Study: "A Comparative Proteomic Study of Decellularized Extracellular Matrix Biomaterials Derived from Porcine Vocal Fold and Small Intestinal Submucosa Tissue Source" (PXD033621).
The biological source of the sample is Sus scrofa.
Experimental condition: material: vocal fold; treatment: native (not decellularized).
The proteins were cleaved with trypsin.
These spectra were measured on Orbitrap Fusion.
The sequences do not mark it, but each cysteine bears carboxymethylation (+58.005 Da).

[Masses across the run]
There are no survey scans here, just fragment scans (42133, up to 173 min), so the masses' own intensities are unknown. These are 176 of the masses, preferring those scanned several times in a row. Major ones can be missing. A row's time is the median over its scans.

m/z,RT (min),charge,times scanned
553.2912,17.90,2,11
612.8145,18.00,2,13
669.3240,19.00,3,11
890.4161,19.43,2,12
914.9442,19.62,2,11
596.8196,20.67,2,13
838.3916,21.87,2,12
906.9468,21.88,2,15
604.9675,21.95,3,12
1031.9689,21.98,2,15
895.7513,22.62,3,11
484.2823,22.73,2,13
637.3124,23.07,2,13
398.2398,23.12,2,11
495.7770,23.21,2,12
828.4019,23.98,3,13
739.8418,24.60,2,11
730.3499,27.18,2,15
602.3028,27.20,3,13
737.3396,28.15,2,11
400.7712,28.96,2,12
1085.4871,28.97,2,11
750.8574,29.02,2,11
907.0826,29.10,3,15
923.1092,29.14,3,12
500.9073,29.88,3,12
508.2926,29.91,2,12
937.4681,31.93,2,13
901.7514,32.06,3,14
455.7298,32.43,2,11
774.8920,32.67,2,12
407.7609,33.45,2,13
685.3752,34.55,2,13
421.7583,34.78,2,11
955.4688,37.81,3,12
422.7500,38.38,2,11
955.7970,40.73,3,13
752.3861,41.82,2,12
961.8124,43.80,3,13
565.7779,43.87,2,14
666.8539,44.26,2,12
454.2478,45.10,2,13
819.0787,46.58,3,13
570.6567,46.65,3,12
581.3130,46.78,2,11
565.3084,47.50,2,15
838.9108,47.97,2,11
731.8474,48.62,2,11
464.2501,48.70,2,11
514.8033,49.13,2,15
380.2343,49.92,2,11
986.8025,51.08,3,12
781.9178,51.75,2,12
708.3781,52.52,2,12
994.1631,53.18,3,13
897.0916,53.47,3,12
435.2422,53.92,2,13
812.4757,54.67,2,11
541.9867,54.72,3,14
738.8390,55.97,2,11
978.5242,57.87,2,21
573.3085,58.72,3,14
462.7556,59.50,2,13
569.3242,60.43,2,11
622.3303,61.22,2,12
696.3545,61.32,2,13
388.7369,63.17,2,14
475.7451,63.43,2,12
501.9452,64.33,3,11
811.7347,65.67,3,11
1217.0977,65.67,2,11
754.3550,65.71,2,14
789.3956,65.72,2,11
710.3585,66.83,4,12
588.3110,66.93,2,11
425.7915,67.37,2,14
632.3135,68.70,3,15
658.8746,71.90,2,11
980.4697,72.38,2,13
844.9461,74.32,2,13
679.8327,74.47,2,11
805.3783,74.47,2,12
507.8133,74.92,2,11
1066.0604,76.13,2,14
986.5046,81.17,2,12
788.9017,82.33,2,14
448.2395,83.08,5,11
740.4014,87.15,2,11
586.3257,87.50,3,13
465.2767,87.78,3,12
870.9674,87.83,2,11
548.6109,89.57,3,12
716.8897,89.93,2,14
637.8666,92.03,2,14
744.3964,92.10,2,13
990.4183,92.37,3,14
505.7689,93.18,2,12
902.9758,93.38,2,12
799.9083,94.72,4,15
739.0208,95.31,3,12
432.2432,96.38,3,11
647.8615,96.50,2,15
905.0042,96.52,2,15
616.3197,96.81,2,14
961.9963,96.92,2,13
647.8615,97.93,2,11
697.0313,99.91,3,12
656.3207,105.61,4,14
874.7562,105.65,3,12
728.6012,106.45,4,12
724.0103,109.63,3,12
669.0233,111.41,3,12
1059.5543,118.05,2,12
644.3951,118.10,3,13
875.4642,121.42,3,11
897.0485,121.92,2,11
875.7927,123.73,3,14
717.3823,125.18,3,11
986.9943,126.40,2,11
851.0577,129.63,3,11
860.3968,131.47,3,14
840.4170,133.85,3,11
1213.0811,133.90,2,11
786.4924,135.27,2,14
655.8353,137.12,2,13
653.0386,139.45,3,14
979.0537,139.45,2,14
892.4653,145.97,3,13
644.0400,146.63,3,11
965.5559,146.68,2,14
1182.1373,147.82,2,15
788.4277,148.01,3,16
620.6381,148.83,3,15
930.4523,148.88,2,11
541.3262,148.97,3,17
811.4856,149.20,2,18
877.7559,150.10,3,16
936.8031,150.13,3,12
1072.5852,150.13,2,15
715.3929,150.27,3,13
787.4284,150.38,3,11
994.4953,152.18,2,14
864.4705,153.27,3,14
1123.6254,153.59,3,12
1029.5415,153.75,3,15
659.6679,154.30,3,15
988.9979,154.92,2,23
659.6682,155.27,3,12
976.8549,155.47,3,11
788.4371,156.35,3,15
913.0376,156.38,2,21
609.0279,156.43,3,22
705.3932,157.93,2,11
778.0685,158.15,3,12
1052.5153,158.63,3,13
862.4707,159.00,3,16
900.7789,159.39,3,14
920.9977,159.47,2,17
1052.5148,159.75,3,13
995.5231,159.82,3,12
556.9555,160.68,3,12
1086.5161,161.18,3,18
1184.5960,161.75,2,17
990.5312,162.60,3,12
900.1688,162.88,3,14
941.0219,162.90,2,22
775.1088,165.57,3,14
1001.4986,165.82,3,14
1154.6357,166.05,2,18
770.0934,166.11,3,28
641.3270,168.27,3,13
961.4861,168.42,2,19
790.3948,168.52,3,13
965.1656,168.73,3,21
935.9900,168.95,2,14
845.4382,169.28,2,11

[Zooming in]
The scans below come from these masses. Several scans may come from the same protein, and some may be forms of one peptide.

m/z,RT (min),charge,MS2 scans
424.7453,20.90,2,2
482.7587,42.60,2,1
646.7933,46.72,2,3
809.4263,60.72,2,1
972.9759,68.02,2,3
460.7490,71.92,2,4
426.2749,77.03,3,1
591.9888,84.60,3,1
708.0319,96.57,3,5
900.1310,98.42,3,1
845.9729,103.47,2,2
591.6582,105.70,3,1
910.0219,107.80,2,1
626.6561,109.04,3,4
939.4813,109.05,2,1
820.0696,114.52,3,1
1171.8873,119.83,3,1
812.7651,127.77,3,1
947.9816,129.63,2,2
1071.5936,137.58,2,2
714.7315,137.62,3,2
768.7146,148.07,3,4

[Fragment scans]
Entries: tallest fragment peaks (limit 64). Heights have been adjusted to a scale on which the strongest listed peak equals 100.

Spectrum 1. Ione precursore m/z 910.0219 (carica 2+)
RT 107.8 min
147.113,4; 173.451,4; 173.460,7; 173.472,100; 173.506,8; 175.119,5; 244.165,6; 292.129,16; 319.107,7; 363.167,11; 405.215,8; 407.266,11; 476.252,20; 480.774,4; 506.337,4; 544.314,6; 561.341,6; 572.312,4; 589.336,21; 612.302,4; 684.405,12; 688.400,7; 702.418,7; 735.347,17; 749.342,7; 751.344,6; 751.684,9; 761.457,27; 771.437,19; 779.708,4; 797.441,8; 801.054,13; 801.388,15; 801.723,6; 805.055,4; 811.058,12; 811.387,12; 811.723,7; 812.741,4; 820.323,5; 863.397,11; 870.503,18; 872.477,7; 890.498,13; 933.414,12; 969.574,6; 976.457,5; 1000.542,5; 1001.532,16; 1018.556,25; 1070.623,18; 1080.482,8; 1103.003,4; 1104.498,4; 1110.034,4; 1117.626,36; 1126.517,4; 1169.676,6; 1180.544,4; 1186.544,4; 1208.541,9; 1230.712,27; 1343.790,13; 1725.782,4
Interpretation: IAYQLLVQEPSAVFIK
Reliability: very strong
From: non-specific serine/threonine protein kinase (OBSCN, A0A5G2QZ79)
Peak annotations: 1117.63 -> y10 | 1230.71 -> y11 | 761.46 -> y7 | 1018.56 -> y9 | 589.34 -> b5 | 476.25 -> b4 | 1001.53 -> y9-NH3 | 890.50 -> y8 | 1343.79 -> y12 | 684.41 -> b6-H2O | 363.17 -> internal AYQ | 407.27 -> y3 | 405.22 -> internal YQL | 702.42 -> b6 | 561.34 -> a5 | 1000.54 -> y9-H2O | 506.34 -> y4 | 572.31 -> b5-NH3 | 147.11 -> y1

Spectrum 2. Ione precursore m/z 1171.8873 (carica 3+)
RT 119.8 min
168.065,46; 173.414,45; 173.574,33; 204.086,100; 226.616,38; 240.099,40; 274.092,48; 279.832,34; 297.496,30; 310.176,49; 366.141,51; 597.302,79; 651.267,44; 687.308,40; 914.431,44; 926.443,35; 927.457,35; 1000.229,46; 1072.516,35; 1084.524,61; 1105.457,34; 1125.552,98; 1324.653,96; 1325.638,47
Interpretation: EQPSSSAVQAVTGASATLNCEVAQAQTEVTWYK picked at isotope +1
Reliability: weak
From: non-specific serine/threonine protein kinase (OBSCN, A0A5G2QZ79), if the peptide is right
Peak annotations: 1125.55 -> y9 | 1324.65 -> y11 | 597.30 -> y4 | 1084.52 -> b11 | 310.18 -> y2 | 240.10 -> b2-H2O

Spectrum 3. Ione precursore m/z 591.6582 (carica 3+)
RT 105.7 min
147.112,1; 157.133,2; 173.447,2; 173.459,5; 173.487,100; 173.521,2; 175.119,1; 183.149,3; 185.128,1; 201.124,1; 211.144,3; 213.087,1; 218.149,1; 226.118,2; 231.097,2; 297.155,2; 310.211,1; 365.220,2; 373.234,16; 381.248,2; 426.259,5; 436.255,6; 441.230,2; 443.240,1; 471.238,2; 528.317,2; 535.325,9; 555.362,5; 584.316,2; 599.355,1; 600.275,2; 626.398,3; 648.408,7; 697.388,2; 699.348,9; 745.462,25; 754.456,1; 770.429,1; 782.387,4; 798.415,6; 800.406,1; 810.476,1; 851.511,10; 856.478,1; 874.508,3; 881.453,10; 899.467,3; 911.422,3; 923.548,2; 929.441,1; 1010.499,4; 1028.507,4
Interpretation: VSFHLDVTEPLVAFAK
Reliability: very strong
From: non-specific serine/threonine protein kinase (OBSCN, A0A5G2QZ79)
Peak annotations: 745.46 -> y7 | 373.23 -> y7++ | 881.45 -> b8-H2O | 535.33 -> y5 | 699.35 -> b6 | 648.41 -> y6 | 436.26 -> y4 | 798.42 -> b7 | 1028.51 -> b9 | 1010.50 -> b9-H2O | 183.15 -> internal PL-CO | 211.14 -> internal PL | 899.47 -> b8 | 874.51 -> y8 | 584.32 -> b5 | 365.22 -> y3 | 441.23 -> b8-H2O++ | 471.24 -> b4 | 381.25 -> internal PLVA | 231.10 -> internal TE | 528.32 -> internal PLVAF | 599.36 -> internal PLVAFA | 147.11 -> y1 | 443.24 -> a4 | 201.12 -> y2-NH3 | 218.15 -> y2 | 213.09 -> internal TE-H2O | 310.21 -> internal PLV

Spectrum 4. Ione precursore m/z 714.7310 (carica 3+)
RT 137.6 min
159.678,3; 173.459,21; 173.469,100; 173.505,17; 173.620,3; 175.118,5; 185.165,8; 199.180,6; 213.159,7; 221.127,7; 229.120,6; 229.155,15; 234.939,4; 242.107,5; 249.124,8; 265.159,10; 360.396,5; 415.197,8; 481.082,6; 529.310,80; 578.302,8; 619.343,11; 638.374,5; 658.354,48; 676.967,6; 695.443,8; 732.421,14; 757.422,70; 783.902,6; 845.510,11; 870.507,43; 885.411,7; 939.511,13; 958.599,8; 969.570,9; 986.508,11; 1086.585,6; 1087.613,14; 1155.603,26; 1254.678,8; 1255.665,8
Interpretation: ILQLNLEDFSVLVEPGVTR
Reliability: very strong
From: Probable D-lactate dehydrogenase, mitochondrial (A0A481CI88)
Peak annotations: 529.31 -> y5 | 757.42 -> y7 | 658.35 -> y6 | 870.51 -> y8 | 1155.60 -> b10-H2O | 939.51 -> b8 | 265.16 -> y5++ | 969.57 -> y9 | 185.17 -> internal VL-CO | 1254.68 -> b11-H2O | 1255.67 -> b11-NH3 | 695.44 -> b6 | 213.16 -> internal VL | 229.12 -> internal VE | 1086.59 -> b9 | 199.18 -> a2 | 175.12 -> y1

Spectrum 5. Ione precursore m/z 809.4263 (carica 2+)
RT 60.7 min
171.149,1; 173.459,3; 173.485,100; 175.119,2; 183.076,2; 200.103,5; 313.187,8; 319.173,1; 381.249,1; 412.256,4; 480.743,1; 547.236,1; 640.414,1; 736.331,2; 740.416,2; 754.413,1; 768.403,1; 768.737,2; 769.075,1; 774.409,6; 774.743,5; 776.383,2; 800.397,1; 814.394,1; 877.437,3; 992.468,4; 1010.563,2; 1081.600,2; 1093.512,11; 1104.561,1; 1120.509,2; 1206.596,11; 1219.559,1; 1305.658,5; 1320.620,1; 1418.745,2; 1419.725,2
Interpretation: AQLVITDTTLQDSGR
Reliability: very strong
From: non-specific serine/threonine protein kinase (OBSCN, A0A5G2QZ79)
Peak annotations: 1206.60 -> y11 | 1093.51 -> y10 | 313.19 -> b3 | 200.10 -> b2 | 1305.66 -> y12 | 412.26 -> b4 | 992.47 -> y9 | 877.44 -> y8 | 1418.75 -> y13 | 183.08 -> b2-NH3 | 175.12 -> y1 | 776.38 -> y7 | 319.17 -> y3

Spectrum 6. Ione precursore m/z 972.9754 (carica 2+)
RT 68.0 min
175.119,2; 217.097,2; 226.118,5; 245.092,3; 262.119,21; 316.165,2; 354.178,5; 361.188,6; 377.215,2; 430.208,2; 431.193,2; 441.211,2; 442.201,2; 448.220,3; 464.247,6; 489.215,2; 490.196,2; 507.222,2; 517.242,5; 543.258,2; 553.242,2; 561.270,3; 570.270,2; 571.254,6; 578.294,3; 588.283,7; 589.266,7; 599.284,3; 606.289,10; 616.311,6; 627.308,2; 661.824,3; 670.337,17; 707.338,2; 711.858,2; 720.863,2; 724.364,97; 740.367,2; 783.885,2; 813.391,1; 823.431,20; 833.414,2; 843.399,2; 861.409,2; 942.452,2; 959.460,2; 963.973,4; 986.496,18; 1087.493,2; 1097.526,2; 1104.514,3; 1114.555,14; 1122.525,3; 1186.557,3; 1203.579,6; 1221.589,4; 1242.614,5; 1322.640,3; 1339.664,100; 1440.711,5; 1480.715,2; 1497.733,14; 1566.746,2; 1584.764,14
Interpretation: FNVSGTPQQYVPYSTTR
Reliability: very strong
From: NADH dehydrogenase [ubiquinone] 1 alpha subcomplex subunit 12 (NDUFA12, A0A4X1SJF2)
Peak annotations: 1339.66 -> y11 | 724.36 -> y6 | 262.12 -> b2 | 823.43 -> y7 | 986.50 -> y8 | 670.34 -> y11++ | 1584.76 -> y14 | 1114.56 -> y9 | 1497.73 -> y13 | 606.29 -> b6 | 589.27 -> b6-NH3 | 588.28 -> b6-H2O | 361.19 -> b3 | 616.31 -> internal PQQYV | 1203.58 -> b11-H2O | 464.25 -> y4 | 1440.71 -> y12 | 354.18 -> internal PQQ | 517.24 -> internal PQQY | 226.12 -> internal PQ | 1242.61 -> y10 | 1221.59 -> b11 | 963.97 -> p-H2O++ | 1322.64 -> y11-NH3 | 578.29 -> a6 | 1104.51 -> b10-H2O | 661.82 -> y11-NH3++ | 1122.53 -> b10 | 448.22 -> b4 | 245.09 -> b2-NH3 | 377.22 -> y3 | 431.19 -> b4-NH3 | 707.34 -> y6-NH3 | 1566.75 -> y14-H2O | 720.86 -> y12++ | 711.86 -> y12-H2O++ | 740.37 -> y13-H2O++ | 627.31 -> y5 | 1097.53 -> y9-NH3 | 430.21 -> b4-H2O | 959.46 -> b9 | 783.89 -> y14-H2O++ | 1480.72 -> y13-NH3 | 175.12 -> y1 | 833.41 -> y15-H2O++ | 813.39 -> b8-H2O

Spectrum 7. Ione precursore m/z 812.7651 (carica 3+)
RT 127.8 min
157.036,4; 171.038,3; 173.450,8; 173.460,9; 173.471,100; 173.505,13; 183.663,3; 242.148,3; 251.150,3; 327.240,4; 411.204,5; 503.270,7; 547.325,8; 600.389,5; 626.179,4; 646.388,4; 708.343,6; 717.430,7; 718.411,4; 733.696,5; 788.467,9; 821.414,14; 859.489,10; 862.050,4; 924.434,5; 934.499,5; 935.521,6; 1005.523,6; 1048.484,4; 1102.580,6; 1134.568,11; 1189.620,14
Interpretation: LHEEAQLLAELSDQAAAVTWLK
Reliability: very strong
From: non-specific serine/threonine protein kinase (OBSCN, A0A5G2QZ79)
Peak annotations: 1189.62 -> y11 | 821.41 -> b7 | 1134.57 -> b10 | 859.49 -> y8 | 788.47 -> y7 | 547.33 -> y4 | 503.27 -> b9++ | 717.43 -> y6 | 1102.58 -> y10 | 1005.52 -> b9 | 708.34 -> b6 | 411.20 -> b7++ | 934.50 -> b8 | 646.39 -> y5 | 251.15 -> b2 | 242.15 -> internal AAV

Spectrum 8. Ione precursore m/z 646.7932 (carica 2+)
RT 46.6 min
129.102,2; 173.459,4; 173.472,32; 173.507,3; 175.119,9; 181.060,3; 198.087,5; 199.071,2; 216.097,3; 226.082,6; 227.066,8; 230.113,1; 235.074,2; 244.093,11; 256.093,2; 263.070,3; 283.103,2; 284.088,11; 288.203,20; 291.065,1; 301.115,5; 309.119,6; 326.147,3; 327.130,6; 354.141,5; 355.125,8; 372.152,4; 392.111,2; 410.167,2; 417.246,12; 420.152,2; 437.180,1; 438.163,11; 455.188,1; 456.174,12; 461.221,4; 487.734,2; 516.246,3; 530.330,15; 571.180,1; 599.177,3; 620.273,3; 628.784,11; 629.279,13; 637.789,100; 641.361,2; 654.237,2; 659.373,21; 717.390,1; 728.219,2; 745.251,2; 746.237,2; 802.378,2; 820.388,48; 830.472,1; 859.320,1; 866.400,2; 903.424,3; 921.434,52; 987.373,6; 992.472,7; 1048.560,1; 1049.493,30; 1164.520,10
Interpretation: QDGATCELEIR
Reliability: very strong
From: non-specific serine/threonine protein kinase (OBSCN, A0A5G2QZ79)
Peak annotations: 637.79 -> p-H2O++ | 921.43 -> y7 | 820.39 -> y6 | 1049.49 -> y9 | 659.37 -> y5 | 288.20 -> y2 | 530.33 -> y4 | 417.25 -> y3 | 456.17 -> b5-NH3 | 244.09 -> b2 | 284.09 -> b3-NH3 | 1164.52 -> y10 | 175.12 -> y1 | 227.07 -> b2-NH3 | 355.13 -> b4-NH3 | 992.47 -> y8 | 987.37 -> b9-H2O | 226.08 -> b2-H2O | 354.14 -> b4-H2O | 301.12 -> b3 | 461.22 -> y7++ | 372.15 -> b4 | 216.10 -> a2 | 903.42 -> y7-H2O | 263.07 -> internal TC | 516.25 -> y9-H2O++ | 802.38 -> y6-H2O | 641.36 -> y5-H2O | 235.07 -> internal TC-CO | 392.11 -> internal TCE | 487.73 -> y8-H2O++ | 745.25 -> b7-H2O | 283.10 -> b3-H2O | 746.24 -> b7-NH3 | 455.19 -> b5-H2O | 859.32 -> b8-NH3 | 291.07 -> internal CE | 230.11 -> internal GAT

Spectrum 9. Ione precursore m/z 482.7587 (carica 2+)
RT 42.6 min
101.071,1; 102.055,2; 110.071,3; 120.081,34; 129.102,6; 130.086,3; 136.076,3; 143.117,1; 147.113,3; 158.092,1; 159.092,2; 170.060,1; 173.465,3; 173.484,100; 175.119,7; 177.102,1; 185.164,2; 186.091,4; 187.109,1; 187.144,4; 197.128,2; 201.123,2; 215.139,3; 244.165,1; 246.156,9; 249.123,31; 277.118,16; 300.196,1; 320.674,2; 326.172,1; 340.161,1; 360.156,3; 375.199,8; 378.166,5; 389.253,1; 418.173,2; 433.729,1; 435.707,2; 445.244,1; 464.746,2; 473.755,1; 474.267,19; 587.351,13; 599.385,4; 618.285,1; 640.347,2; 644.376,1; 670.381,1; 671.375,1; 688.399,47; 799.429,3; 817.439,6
Interpretation: FETLVEAR
Reliability: very strong
From: non-specific serine/threonine protein kinase (OBSCN, A0A5G2QZ79)
Peak annotations: 688.40 -> y6 | 120.08 -> imm. F | 249.12 -> a2 | 474.27 -> y4 | 277.12 -> b2 | 587.35 -> y5 | 246.16 -> y2 | 375.20 -> y3 | 175.12 -> y1 | 817.44 -> y7 | 378.17 -> b3 | 187.14 -> internal TL-CO | 799.43 -> y7-H2O | 360.16 -> b3-H2O | 215.14 -> internal TL | 102.06 -> imm. E | 197.13 -> internal TL-H2O | 671.38 -> y6-NH3 | 473.76 -> p-H2O++ | 158.09 -> y1-NH3

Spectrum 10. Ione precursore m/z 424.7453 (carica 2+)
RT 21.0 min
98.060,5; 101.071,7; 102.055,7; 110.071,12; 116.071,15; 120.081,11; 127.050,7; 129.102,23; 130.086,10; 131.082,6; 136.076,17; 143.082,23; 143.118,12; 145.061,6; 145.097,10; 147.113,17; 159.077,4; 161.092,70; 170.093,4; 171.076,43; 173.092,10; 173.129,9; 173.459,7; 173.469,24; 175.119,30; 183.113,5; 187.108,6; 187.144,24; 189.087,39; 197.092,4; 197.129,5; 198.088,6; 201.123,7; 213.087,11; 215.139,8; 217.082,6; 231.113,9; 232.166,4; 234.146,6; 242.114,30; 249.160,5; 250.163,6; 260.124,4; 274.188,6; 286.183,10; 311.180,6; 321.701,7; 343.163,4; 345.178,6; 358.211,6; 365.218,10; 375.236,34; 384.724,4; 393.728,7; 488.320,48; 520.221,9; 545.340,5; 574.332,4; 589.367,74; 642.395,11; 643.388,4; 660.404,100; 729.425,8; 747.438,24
Interpretation: TSATLTVR
Reliability: very strong
From: non-specific serine/threonine protein kinase (OBSCN, A0A5G2QZ79)
Peak annotations: 660.40 -> y6 | 589.37 -> y5 | 161.09 -> a2 | 488.32 -> y4 | 171.08 -> b2-H2O | 189.09 -> b2 | 375.24 -> y3 | 242.11 -> b3-H2O | 175.12 -> y1 | 187.14 -> internal TL-CO | 747.44 -> y7 | 642.40 -> y6-H2O | 365.22 -> y7-H2O++ | 173.09 -> internal AT | 286.18 -> y5-H2O++ | 145.10 -> internal AT-CO | 173.13 -> internal TV-CO | 729.43 -> y7-H2O | 215.14 -> internal TL | 321.70 -> y6-H2O++ | 201.12 -> internal TV | 131.08 -> internal SA-CO | 274.19 -> y2 | 358.21 -> y3-NH3 | 183.11 -> internal TV-H2O | 197.13 -> internal TL-H2O | 260.12 -> b3 | 343.16 -> b4-H2O | 159.08 -> internal SA

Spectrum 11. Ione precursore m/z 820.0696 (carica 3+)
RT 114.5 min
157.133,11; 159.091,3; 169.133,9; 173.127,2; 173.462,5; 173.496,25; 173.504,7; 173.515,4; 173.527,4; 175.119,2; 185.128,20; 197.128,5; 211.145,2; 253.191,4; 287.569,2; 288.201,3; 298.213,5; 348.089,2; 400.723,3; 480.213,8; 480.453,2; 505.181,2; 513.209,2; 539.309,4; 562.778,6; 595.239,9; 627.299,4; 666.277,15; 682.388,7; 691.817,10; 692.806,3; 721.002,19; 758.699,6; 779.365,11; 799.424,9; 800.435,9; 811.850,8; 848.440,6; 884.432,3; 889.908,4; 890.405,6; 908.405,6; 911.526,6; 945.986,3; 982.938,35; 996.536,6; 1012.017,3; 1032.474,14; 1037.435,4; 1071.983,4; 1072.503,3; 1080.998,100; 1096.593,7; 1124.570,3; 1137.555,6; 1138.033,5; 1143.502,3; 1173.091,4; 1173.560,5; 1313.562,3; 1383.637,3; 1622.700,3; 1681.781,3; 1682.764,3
Interpretation: LALPVWRPPDFEEELADCTAK
Reliability: very strong
From: non-specific serine/threonine protein kinase (OBSCN, A0A5G2QZ79)
Peak annotations: 1081.00 -> y18++ | 982.94 -> y16++ | 185.13 -> b2 | 721.00 -> y18+++ | 666.28 -> y6 | 1032.47 -> y17++ | 779.37 -> y7 | 157.13 -> a2 | 595.24 -> y5 | 169.13 -> internal PV-CO | 480.21 -> y4 | 811.85 -> y14++ | 890.41 -> y8-H2O | 908.41 -> y8 | 1137.56 -> y19++ | 758.70 -> y19+++ | 197.13 -> internal PV | 298.21 -> b3 | 539.31 -> internal PVWR | 889.91 -> y15++ | 1037.44 -> y9 | 1071.98 -> y18-H2O++ | 1313.56 -> y11 | 1072.50 -> y18-NH3++ | 1622.70 -> y14 | 159.09 -> imm. W | 211.15 -> internal LP | 348.09 -> internal ADC

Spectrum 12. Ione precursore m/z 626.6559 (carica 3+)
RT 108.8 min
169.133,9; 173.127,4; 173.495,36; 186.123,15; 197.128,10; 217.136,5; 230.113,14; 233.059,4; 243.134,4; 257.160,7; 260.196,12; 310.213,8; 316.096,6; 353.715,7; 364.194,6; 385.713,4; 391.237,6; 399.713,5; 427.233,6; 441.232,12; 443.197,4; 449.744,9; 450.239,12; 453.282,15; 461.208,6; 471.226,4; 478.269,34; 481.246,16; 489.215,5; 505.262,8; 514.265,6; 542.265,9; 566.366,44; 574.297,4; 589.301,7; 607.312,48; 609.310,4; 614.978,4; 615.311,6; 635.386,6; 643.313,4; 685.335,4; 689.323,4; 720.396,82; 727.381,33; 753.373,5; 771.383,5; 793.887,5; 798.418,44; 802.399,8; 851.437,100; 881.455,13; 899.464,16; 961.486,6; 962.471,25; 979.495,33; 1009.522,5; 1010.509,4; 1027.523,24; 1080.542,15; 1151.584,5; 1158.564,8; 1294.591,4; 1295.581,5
Interpretation: AGKPVICATQMLESMIK
Reliability: very strong
From: Multifunctional fusion protein (PKM, A0A8D0Y5R0)
Peak annotations: 851.44 -> y7 | 720.40 -> y6 | 607.31 -> y5 | 798.42 -> b8 | 566.37 -> b6 | 478.27 -> y4 | 979.50 -> y8 | 727.38 -> b7 | 962.47 -> y8-NH3 | 1027.52 -> b10 | 899.46 -> b9 | 481.25 -> y8-H2O++ | 186.12 -> internal GK | 453.28 -> b5 | 1080.54 -> y9 | 230.11 -> internal TQ | 881.46 -> b9-H2O | 450.24 -> b9++ | 260.20 -> y2 | 441.23 -> b9-H2O++ | 197.13 -> internal PV | 169.13 -> internal PV-CO | 542.27 -> internal PVICA | 1158.56 -> b11 | 310.21 -> internal PVI | 505.26 -> b10-H2O++ | 802.40 -> y14-H2O++ | 257.16 -> b3 | 589.30 -> y5-H2O | 391.24 -> y3 | 461.21 -> internal MLES | 514.27 -> b10++ | 961.49 -> y8-H2O | 364.19 -> b7++ | 399.71 -> b8++ | 1151.58 -> y10 | 1009.52 -> b10-H2O | 643.31 -> internal PVICAT | 471.23 -> internal PVIC | 1294.59 -> y11-H2O | 233.06 -> internal CA | 243.13 -> internal LE

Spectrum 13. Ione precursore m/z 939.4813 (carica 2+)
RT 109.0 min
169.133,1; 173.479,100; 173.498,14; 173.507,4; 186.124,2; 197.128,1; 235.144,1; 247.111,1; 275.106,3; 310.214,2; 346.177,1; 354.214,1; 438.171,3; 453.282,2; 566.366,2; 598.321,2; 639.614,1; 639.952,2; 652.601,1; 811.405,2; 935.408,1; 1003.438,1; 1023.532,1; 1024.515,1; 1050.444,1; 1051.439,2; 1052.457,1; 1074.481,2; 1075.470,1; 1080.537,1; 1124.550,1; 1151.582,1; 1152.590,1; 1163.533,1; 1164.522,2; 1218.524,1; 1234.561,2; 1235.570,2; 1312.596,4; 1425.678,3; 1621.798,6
Same neutral mass as scan 12, in a different charge state and at about the same time. Recurring here: scan 12's b5, b6, y9 and y10.
Interpretation: AGKPVICATQMLESMIK
Reliability: strong
From: Multifunctional fusion protein (PKM, A0A8D0Y5R0)
Peak annotations: 1621.80 -> y14 | 1312.60 -> y11 | 1425.68 -> y12 | 453.28 -> b5 | 811.41 -> y14++ | 566.37 -> b6 | 1152.59 -> y10 iso1 | 1151.58 -> y10 | 1080.54 -> y9 | 354.21 -> b4

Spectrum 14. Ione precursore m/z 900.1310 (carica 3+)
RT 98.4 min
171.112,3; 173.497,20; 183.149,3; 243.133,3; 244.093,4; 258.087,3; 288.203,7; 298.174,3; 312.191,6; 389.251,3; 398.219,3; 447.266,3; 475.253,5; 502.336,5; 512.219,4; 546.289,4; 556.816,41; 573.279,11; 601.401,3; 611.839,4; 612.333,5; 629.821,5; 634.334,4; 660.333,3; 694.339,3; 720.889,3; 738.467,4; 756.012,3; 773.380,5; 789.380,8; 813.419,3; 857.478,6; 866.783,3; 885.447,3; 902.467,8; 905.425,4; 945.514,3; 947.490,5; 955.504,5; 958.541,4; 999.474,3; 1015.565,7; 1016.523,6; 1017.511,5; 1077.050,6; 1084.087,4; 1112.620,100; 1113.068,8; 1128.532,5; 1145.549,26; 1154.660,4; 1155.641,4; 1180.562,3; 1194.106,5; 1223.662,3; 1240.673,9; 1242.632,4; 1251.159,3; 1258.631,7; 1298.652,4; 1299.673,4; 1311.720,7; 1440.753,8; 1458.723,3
Interpretation: TPLYANELNEIEAQPGGYHVLTLR
Reliability: very strong
From: non-specific serine/threonine protein kinase (OBSCN, A0A5G2QZ79)
Peak annotations: 1112.62 -> y10 | 556.82 -> y10++ | 1145.55 -> b10 | 1240.67 -> y11 | 1440.75 -> y13 | 902.47 -> b8 | 789.38 -> b7 | 1311.72 -> y12 | 1015.57 -> y9 | 1258.63 -> b11 | 288.20 -> y2 | 312.19 -> b3 | 1016.52 -> b9 | 1077.05 -> y19++ | 502.34 -> y4 | 1128.53 -> b10-NH3 | 1194.11 -> y21++ | 955.50 -> y17++ | 612.33 -> y11-NH3++ | 475.25 -> b4 | 611.84 -> y11-H2O++ | 244.09 -> internal NE | 738.47 -> y6 | 958.54 -> y8 | 546.29 -> b5 | 885.45 -> b8-NH3 | 720.89 -> y13++ | 660.33 -> b6 | 999.47 -> b9-NH3 | 1458.72 -> b13 | 601.40 -> y5 | 171.11 -> a2 | 1223.66 -> y11-NH3 | 389.25 -> y3 | 243.13 -> internal EL

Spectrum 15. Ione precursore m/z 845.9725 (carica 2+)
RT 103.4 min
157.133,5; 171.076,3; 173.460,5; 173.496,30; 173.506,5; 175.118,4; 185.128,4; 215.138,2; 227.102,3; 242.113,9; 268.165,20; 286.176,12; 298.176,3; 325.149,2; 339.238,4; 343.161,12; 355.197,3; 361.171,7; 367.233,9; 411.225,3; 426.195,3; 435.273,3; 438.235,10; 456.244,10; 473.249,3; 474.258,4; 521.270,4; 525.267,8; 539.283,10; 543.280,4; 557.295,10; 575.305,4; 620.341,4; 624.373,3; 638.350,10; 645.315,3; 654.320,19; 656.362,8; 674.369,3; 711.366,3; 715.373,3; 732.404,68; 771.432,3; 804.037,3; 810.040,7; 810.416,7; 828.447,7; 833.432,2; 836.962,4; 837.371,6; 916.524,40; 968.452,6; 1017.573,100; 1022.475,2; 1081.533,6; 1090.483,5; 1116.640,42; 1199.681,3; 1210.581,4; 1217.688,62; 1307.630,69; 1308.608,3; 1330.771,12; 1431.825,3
Interpretation: TSATLTVTALPAEFIR
Reliability: very strong
From: non-specific serine/threonine protein kinase (OBSCN, A0A5G2QZ79)
Peak annotations: 1017.57 -> y9 | 732.40 -> y6 | 1217.69 -> y11 | 1116.64 -> y10 | 916.52 -> y8 | 1330.77 -> y12 | 343.16 -> b4-H2O | 557.30 -> b6-H2O | 456.24 -> b5-H2O | 242.11 -> b3-H2O | 656.36 -> b7-H2O | 361.17 -> b4 | 828.45 -> b9-H2O | 474.26 -> b5 | 175.12 -> y1 | 575.31 -> b6 | 836.96 -> p-H2O++ | 1431.83 -> y13 | 715.37 -> y6-NH3 | 435.27 -> y3 | 674.37 -> b7 | 411.23 -> internal LPAE | 171.08 -> b2-H2O | 1199.68 -> y11-H2O | 215.14 -> internal TL
Probable co-eluting peptide: ALTVPELTQQMFDAK (2+, m/z 846.44): 185.13 -> b2 | 286.18 -> b3 | 968.45 -> y8 | 1081.53 -> y9 | 1210.58 -> y10 | 1307.63 -> y11

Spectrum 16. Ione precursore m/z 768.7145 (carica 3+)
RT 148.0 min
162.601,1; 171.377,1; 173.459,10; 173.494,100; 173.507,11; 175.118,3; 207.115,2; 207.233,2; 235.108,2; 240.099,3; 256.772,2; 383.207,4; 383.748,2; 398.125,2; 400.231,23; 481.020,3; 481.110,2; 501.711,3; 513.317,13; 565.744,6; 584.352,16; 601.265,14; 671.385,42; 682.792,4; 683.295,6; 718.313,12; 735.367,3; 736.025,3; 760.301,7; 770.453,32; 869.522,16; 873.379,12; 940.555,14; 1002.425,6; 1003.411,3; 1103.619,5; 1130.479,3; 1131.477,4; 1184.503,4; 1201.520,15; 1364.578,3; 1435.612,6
Interpretation: N(+0.98)GQNCALLEQAYAVVSALPQR
Reliability: strong
Lower-ranked matches: NGQN(+0.98)CALLEQAYAVVSALPQR, very weak
Same sequence; the site is what is uncertain.
From: non-specific serine/threonine protein kinase (OBSCN, A0A5G2QZ79)
Peak annotations, taking the likeliest candidate: 671.39 -> y6 | 770.45 -> y7 | 400.23 -> y3 | 869.52 -> y8 | 584.35 -> y5 | 1201.52 -> b11 | 940.56 -> y9 | 513.32 -> y4 | 873.38 -> b8 | 760.30 -> b7 | 1002.43 -> b9 | 1435.61 -> b13 | 1103.62 -> y10 | 1184.50 -> b11-NH3 | 1131.48 -> b10 iso1 | 383.21 -> y3-NH3 | 1130.48 -> b10 | 175.12 -> y1 | 1364.58 -> b12 | 235.11 -> internal AY | 398.13 -> b4-NH3 | 207.12 -> internal AY-CO

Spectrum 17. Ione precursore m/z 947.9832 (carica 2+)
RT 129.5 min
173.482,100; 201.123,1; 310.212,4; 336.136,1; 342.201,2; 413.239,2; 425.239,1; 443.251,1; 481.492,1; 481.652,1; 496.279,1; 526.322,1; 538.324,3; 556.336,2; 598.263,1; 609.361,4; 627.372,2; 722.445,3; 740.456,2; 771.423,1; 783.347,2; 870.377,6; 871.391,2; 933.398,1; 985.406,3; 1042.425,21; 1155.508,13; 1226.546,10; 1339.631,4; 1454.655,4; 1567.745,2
Interpretation: LTILDLALGDSGQYVCR
Reliability: very strong
From: non-specific serine/threonine protein kinase (OBSCN, A0A5G2QZ79)
Peak annotations: 1042.43 -> y9 | 1155.51 -> y10 | 1226.55 -> y11 | 870.38 -> y7 | 310.21 -> b3-H2O | 1339.63 -> y12 | 1454.66 -> y13 | 538.32 -> b5-H2O | 722.45 -> b7-H2O | 985.41 -> y8 | 1567.75 -> y14 | 740.46 -> b7 | 556.34 -> b5 | 783.35 -> y6 | 413.24 -> internal LDLA | 342.20 -> internal ILD | 336.14 -> y2 | 598.26 -> y4 | 443.25 -> internal TILD

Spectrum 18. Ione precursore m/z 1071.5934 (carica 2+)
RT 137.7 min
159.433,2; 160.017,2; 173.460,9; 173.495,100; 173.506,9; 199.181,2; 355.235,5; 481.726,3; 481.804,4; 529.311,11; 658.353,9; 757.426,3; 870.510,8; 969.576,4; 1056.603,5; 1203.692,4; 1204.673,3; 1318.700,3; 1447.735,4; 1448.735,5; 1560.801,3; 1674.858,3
Same neutral mass as scan 4, in a different charge state and at about the same time. Shared peaks include scan 4's y5, y6, y7, y8 and y9.
Interpretation: ILQLNLEDFSVLVEPGVTR
Reliability: very strong
From: Probable D-lactate dehydrogenase, mitochondrial (A0A481CI88)
Peak annotations: 529.31 -> y5 | 658.35 -> y6 | 870.51 -> y8 | 1448.74 -> y13 iso1 | 1056.60 -> y10 | 355.24 -> b3 | 1447.74 -> y13 | 1203.69 -> y11 | 969.58 -> y9 | 757.43 -> y7 | 1318.70 -> y12 | 1674.86 -> y15 | 1560.80 -> y14 | 199.18 -> a2

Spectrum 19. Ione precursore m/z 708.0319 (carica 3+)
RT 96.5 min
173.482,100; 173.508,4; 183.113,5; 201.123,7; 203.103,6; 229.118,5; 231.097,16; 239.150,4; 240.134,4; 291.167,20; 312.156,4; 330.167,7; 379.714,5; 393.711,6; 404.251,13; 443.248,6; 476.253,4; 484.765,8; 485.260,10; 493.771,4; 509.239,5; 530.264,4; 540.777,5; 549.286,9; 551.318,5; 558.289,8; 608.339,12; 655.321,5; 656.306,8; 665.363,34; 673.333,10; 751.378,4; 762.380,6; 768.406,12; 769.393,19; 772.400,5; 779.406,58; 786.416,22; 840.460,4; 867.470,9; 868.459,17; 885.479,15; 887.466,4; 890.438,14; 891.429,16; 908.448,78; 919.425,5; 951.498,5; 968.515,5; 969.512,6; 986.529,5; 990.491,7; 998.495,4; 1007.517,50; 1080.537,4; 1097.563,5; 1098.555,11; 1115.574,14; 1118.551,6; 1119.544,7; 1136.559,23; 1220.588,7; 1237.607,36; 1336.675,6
Interpretation: QKGPDFLVTEVENGGFLGSK
Reliability: very strong
From: Multifunctional fusion protein (PKM, A0A8D0Y5R0)
Peak annotations: 908.45 -> y9 | 779.41 -> y8 | 1007.52 -> y10 | 1237.61 -> y12 | 665.36 -> y7 | 1136.56 -> y11 | 786.42 -> b7 | 291.17 -> y3 | 769.39 -> b7-NH3 | 868.46 -> b8-NH3 | 891.43 -> y9-NH3 | 231.10 -> internal TE | 885.48 -> b8 | 1115.57 -> b10 | 890.44 -> y9-H2O | 404.25 -> y4 | 608.34 -> y6 | 768.41 -> b7-H2O | 1098.56 -> b10-NH3 | 673.33 -> b6 | 485.26 -> b9-NH3++ | 867.47 -> b8-H2O | 549.29 -> b10-H2O++ | 656.31 -> b6-NH3 | 558.29 -> b10++ | 484.77 -> b9-H2O++ | 990.49 -> y10-NH3 | 1220.59 -> y12-NH3 | 330.17 -> internal VTE | 201.12 -> internal VT | 969.51 -> b9-NH3 | 393.71 -> b7++ | 762.38 -> y8-NH3 | 1118.55 -> y11-H2O | 443.25 -> b8++ | 203.10 -> internal TE-CO | 1336.68 -> y13 | 509.24 -> b5-NH3 | 968.52 -> b9-H2O | 1097.56 -> b10-H2O | 229.12 -> internal EV | 551.32 -> y5 | 183.11 -> internal VT-H2O | 655.32 -> b6-H2O | 986.53 -> b9 | 240.13 -> b2-NH3 | 239.15 -> b2-H2O | 493.77 -> b9++ | 312.16 -> internal VTE-H2O

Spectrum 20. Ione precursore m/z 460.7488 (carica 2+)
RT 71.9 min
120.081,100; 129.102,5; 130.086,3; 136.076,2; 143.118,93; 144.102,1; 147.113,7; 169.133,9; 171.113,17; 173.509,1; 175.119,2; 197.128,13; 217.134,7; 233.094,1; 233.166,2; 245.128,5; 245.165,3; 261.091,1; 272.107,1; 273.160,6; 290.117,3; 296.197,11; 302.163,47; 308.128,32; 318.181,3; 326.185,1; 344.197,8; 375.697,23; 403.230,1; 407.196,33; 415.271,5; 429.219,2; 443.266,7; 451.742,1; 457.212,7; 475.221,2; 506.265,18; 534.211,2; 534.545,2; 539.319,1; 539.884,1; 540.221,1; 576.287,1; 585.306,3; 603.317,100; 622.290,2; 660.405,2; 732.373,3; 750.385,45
Interpretation: GIFPVVCK
Reliability: very strong
From: Multifunctional fusion protein (PKM, A0A8D0Y5R0)
Peak annotations: 603.32 -> y5 | 120.08 -> imm. F | 143.12 -> a2 | 302.16 -> y5++ | 750.39 -> y6 | 407.20 -> y3 | 308.13 -> y2 | 375.70 -> y6++ | 506.27 -> y4 | 171.11 -> b2 | 197.13 -> internal PV | 296.20 -> internal PVV | 169.13 -> internal PV-CO | 344.20 -> internal FPV | 443.27 -> internal FPVV | 457.21 -> internal PVVC | 217.13 -> internal FP-CO | 147.11 -> y1 | 245.13 -> internal FP | 129.10 -> y1-H2O | 318.18 -> b3 | 290.12 -> y2-H2O | 130.09 -> y1-NH3 | 261.09 -> internal VC | 451.74 -> p-H2O++ | 233.09 -> internal VC-CO

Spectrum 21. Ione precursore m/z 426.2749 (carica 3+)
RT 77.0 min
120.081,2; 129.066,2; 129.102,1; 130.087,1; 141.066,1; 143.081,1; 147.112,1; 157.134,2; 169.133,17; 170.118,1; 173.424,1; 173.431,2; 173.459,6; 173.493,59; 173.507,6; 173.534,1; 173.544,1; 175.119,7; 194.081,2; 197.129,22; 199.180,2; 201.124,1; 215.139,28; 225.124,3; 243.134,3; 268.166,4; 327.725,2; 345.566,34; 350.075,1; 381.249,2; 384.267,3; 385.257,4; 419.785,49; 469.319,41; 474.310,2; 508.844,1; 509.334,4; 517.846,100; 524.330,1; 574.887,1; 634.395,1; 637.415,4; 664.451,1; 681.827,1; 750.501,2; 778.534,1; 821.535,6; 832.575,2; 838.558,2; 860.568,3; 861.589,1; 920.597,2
Interpretation: ELPVAILRPLR
Reliability: very strong
From: non-specific serine/threonine protein kinase (OBSCN, A0A5G2QZ79)
Peak annotations: 517.85 -> y9++ | 419.79 -> y7++ | 469.32 -> y8++ | 345.57 -> y9+++ | 215.14 -> a2 | 197.13 -> internal PV | 169.13 -> internal PV-CO | 175.12 -> y1 | 821.54 -> y7-NH3 | 385.26 -> y3 | 637.42 -> y5-NH3 | 509.33 -> y9-NH3++ | 268.17 -> internal PVA | 384.27 -> y6++ | 243.13 -> b2 | 225.12 -> b2-H2O | 750.50 -> y6-NH3 | 838.56 -> y7 | 381.25 -> internal LPVA | 327.73 -> y5++ | 920.60 -> y8-NH3 | 524.33 -> y4-NH3

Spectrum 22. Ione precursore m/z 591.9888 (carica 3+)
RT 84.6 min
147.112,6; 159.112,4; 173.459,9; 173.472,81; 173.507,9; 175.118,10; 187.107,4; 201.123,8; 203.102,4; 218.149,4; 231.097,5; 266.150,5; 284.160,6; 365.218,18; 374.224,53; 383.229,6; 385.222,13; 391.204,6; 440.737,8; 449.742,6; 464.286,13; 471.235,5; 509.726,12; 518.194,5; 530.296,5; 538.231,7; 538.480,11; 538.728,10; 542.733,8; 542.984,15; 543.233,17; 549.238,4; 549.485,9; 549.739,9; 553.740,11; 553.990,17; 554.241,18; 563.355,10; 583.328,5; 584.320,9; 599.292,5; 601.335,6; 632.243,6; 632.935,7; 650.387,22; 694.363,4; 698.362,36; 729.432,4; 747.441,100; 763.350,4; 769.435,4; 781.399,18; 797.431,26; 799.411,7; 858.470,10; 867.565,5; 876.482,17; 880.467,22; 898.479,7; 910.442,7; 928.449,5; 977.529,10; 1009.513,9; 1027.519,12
Interpretation: VSFHLNVTEPSVVFAK
Reliability: very strong
From: non-specific serine/threonine protein kinase (OBSCN, A0A5G2QZ79)
Peak annotations: 747.44 -> y7 | 374.22 -> y7++ | 698.36 -> b6 | 797.43 -> b7 | 650.39 -> y6 | 880.47 -> b8-H2O | 365.22 -> y3 | 876.48 -> y8 | 464.29 -> y4 | 1027.52 -> b9 | 977.53 -> y9 | 858.47 -> y8-H2O | 563.36 -> y5 | 584.32 -> b5 | 1009.51 -> b9-H2O | 440.74 -> b8-H2O++ | 201.12 -> y2-NH3 | 898.48 -> b8 | 147.11 -> y1 | 383.23 -> internal PSVV | 449.74 -> b8++ | 284.16 -> internal PSV | 601.34 -> internal PSVVFA | 231.10 -> internal TE | 471.24 -> b4 | 530.30 -> internal PSVVF | 266.15 -> internal PSV-H2O | 159.11 -> a2 | 187.11 -> b2 | 769.44 -> a7 | 218.15 -> y2 | 729.43 -> y7-H2O | 203.10 -> internal TE-CO

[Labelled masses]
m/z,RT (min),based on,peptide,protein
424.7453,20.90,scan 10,TSATLTVR,OBSCN
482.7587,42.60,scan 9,FETLVEAR,OBSCN
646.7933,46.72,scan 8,QDGATCELEIR,OBSCN
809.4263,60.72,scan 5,AQLVITDTTLQDSGR,OBSCN
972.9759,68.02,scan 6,FNVSGTPQQYVPYSTTR,NDUFA12
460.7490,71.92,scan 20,GIFPVVCK,PKM
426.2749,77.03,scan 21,ELPVAILRPLR,OBSCN
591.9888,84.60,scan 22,VSFHLNVTEPSVVFAK,OBSCN
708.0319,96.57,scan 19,QKGPDFLVTEVENGGFLGSK,PKM
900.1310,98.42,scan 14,TPLYANELNEIEAQPGGYHVLTLR,OBSCN
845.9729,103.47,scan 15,TSATLTVTALPAEFIR,OBSCN
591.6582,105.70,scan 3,VSFHLDVTEPLVAFAK,OBSCN
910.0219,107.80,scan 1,IAYQLLVQEPSAVFIK,OBSCN
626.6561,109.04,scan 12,AGKPVICATQMLESMIK,PKM
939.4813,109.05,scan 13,AGKPVICATQMLESMIK,PKM
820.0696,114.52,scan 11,LALPVWRPPDFEEELADCTAK,OBSCN
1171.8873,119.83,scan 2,EQPSSSAVQAVTGASATLNCEVAQAQTEVTWYK picked at isotope +1 (uncertain),"OBSCN, if the peptide is right"
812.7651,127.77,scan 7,LHEEAQLLAELSDQAAAVTWLK,OBSCN
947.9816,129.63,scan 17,LTILDLALGDSGQYVCR,OBSCN
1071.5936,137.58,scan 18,ILQLNLEDFSVLVEPGVTR,"Probable D-lactate dehydrogenase, mitochondrial (A0A481CI88)"
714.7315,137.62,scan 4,ILQLNLEDFSVLVEPGVTR,"Probable D-lactate dehydrogenase, mitochondrial (A0A481CI88)"
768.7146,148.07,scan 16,N(+0.98)GQNCALLEQAYAVVSALPQR (site uncertain),OBSCN

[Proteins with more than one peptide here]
- Scans 1, 3, 5, 7, 8, 9, 10, 11, 14, 15, 16, 17, 21 and 22: 14 peptides of non-specific serine/threonine protein kinase (OBSCN, A0A5G2QZ79). These scans cover residues 66-82, 719-740, 784-799, 876-891, 1742-1757, 2199-2206, 2573-2583, 3329-3352, 3436-3450, 3637-3652, 3945-3955, 5660-5667, 6435-6455 and 6580-6600 of its 7182 residues. Scan 2 may belong here too.
- Scans 12, 13, 19 and 20: 3 peptides of Multifunctional fusion protein (PKM, A0A8D0Y5R0). These scans cover residues 793-812, 926-942 and 1074-1081 of its 1137 residues.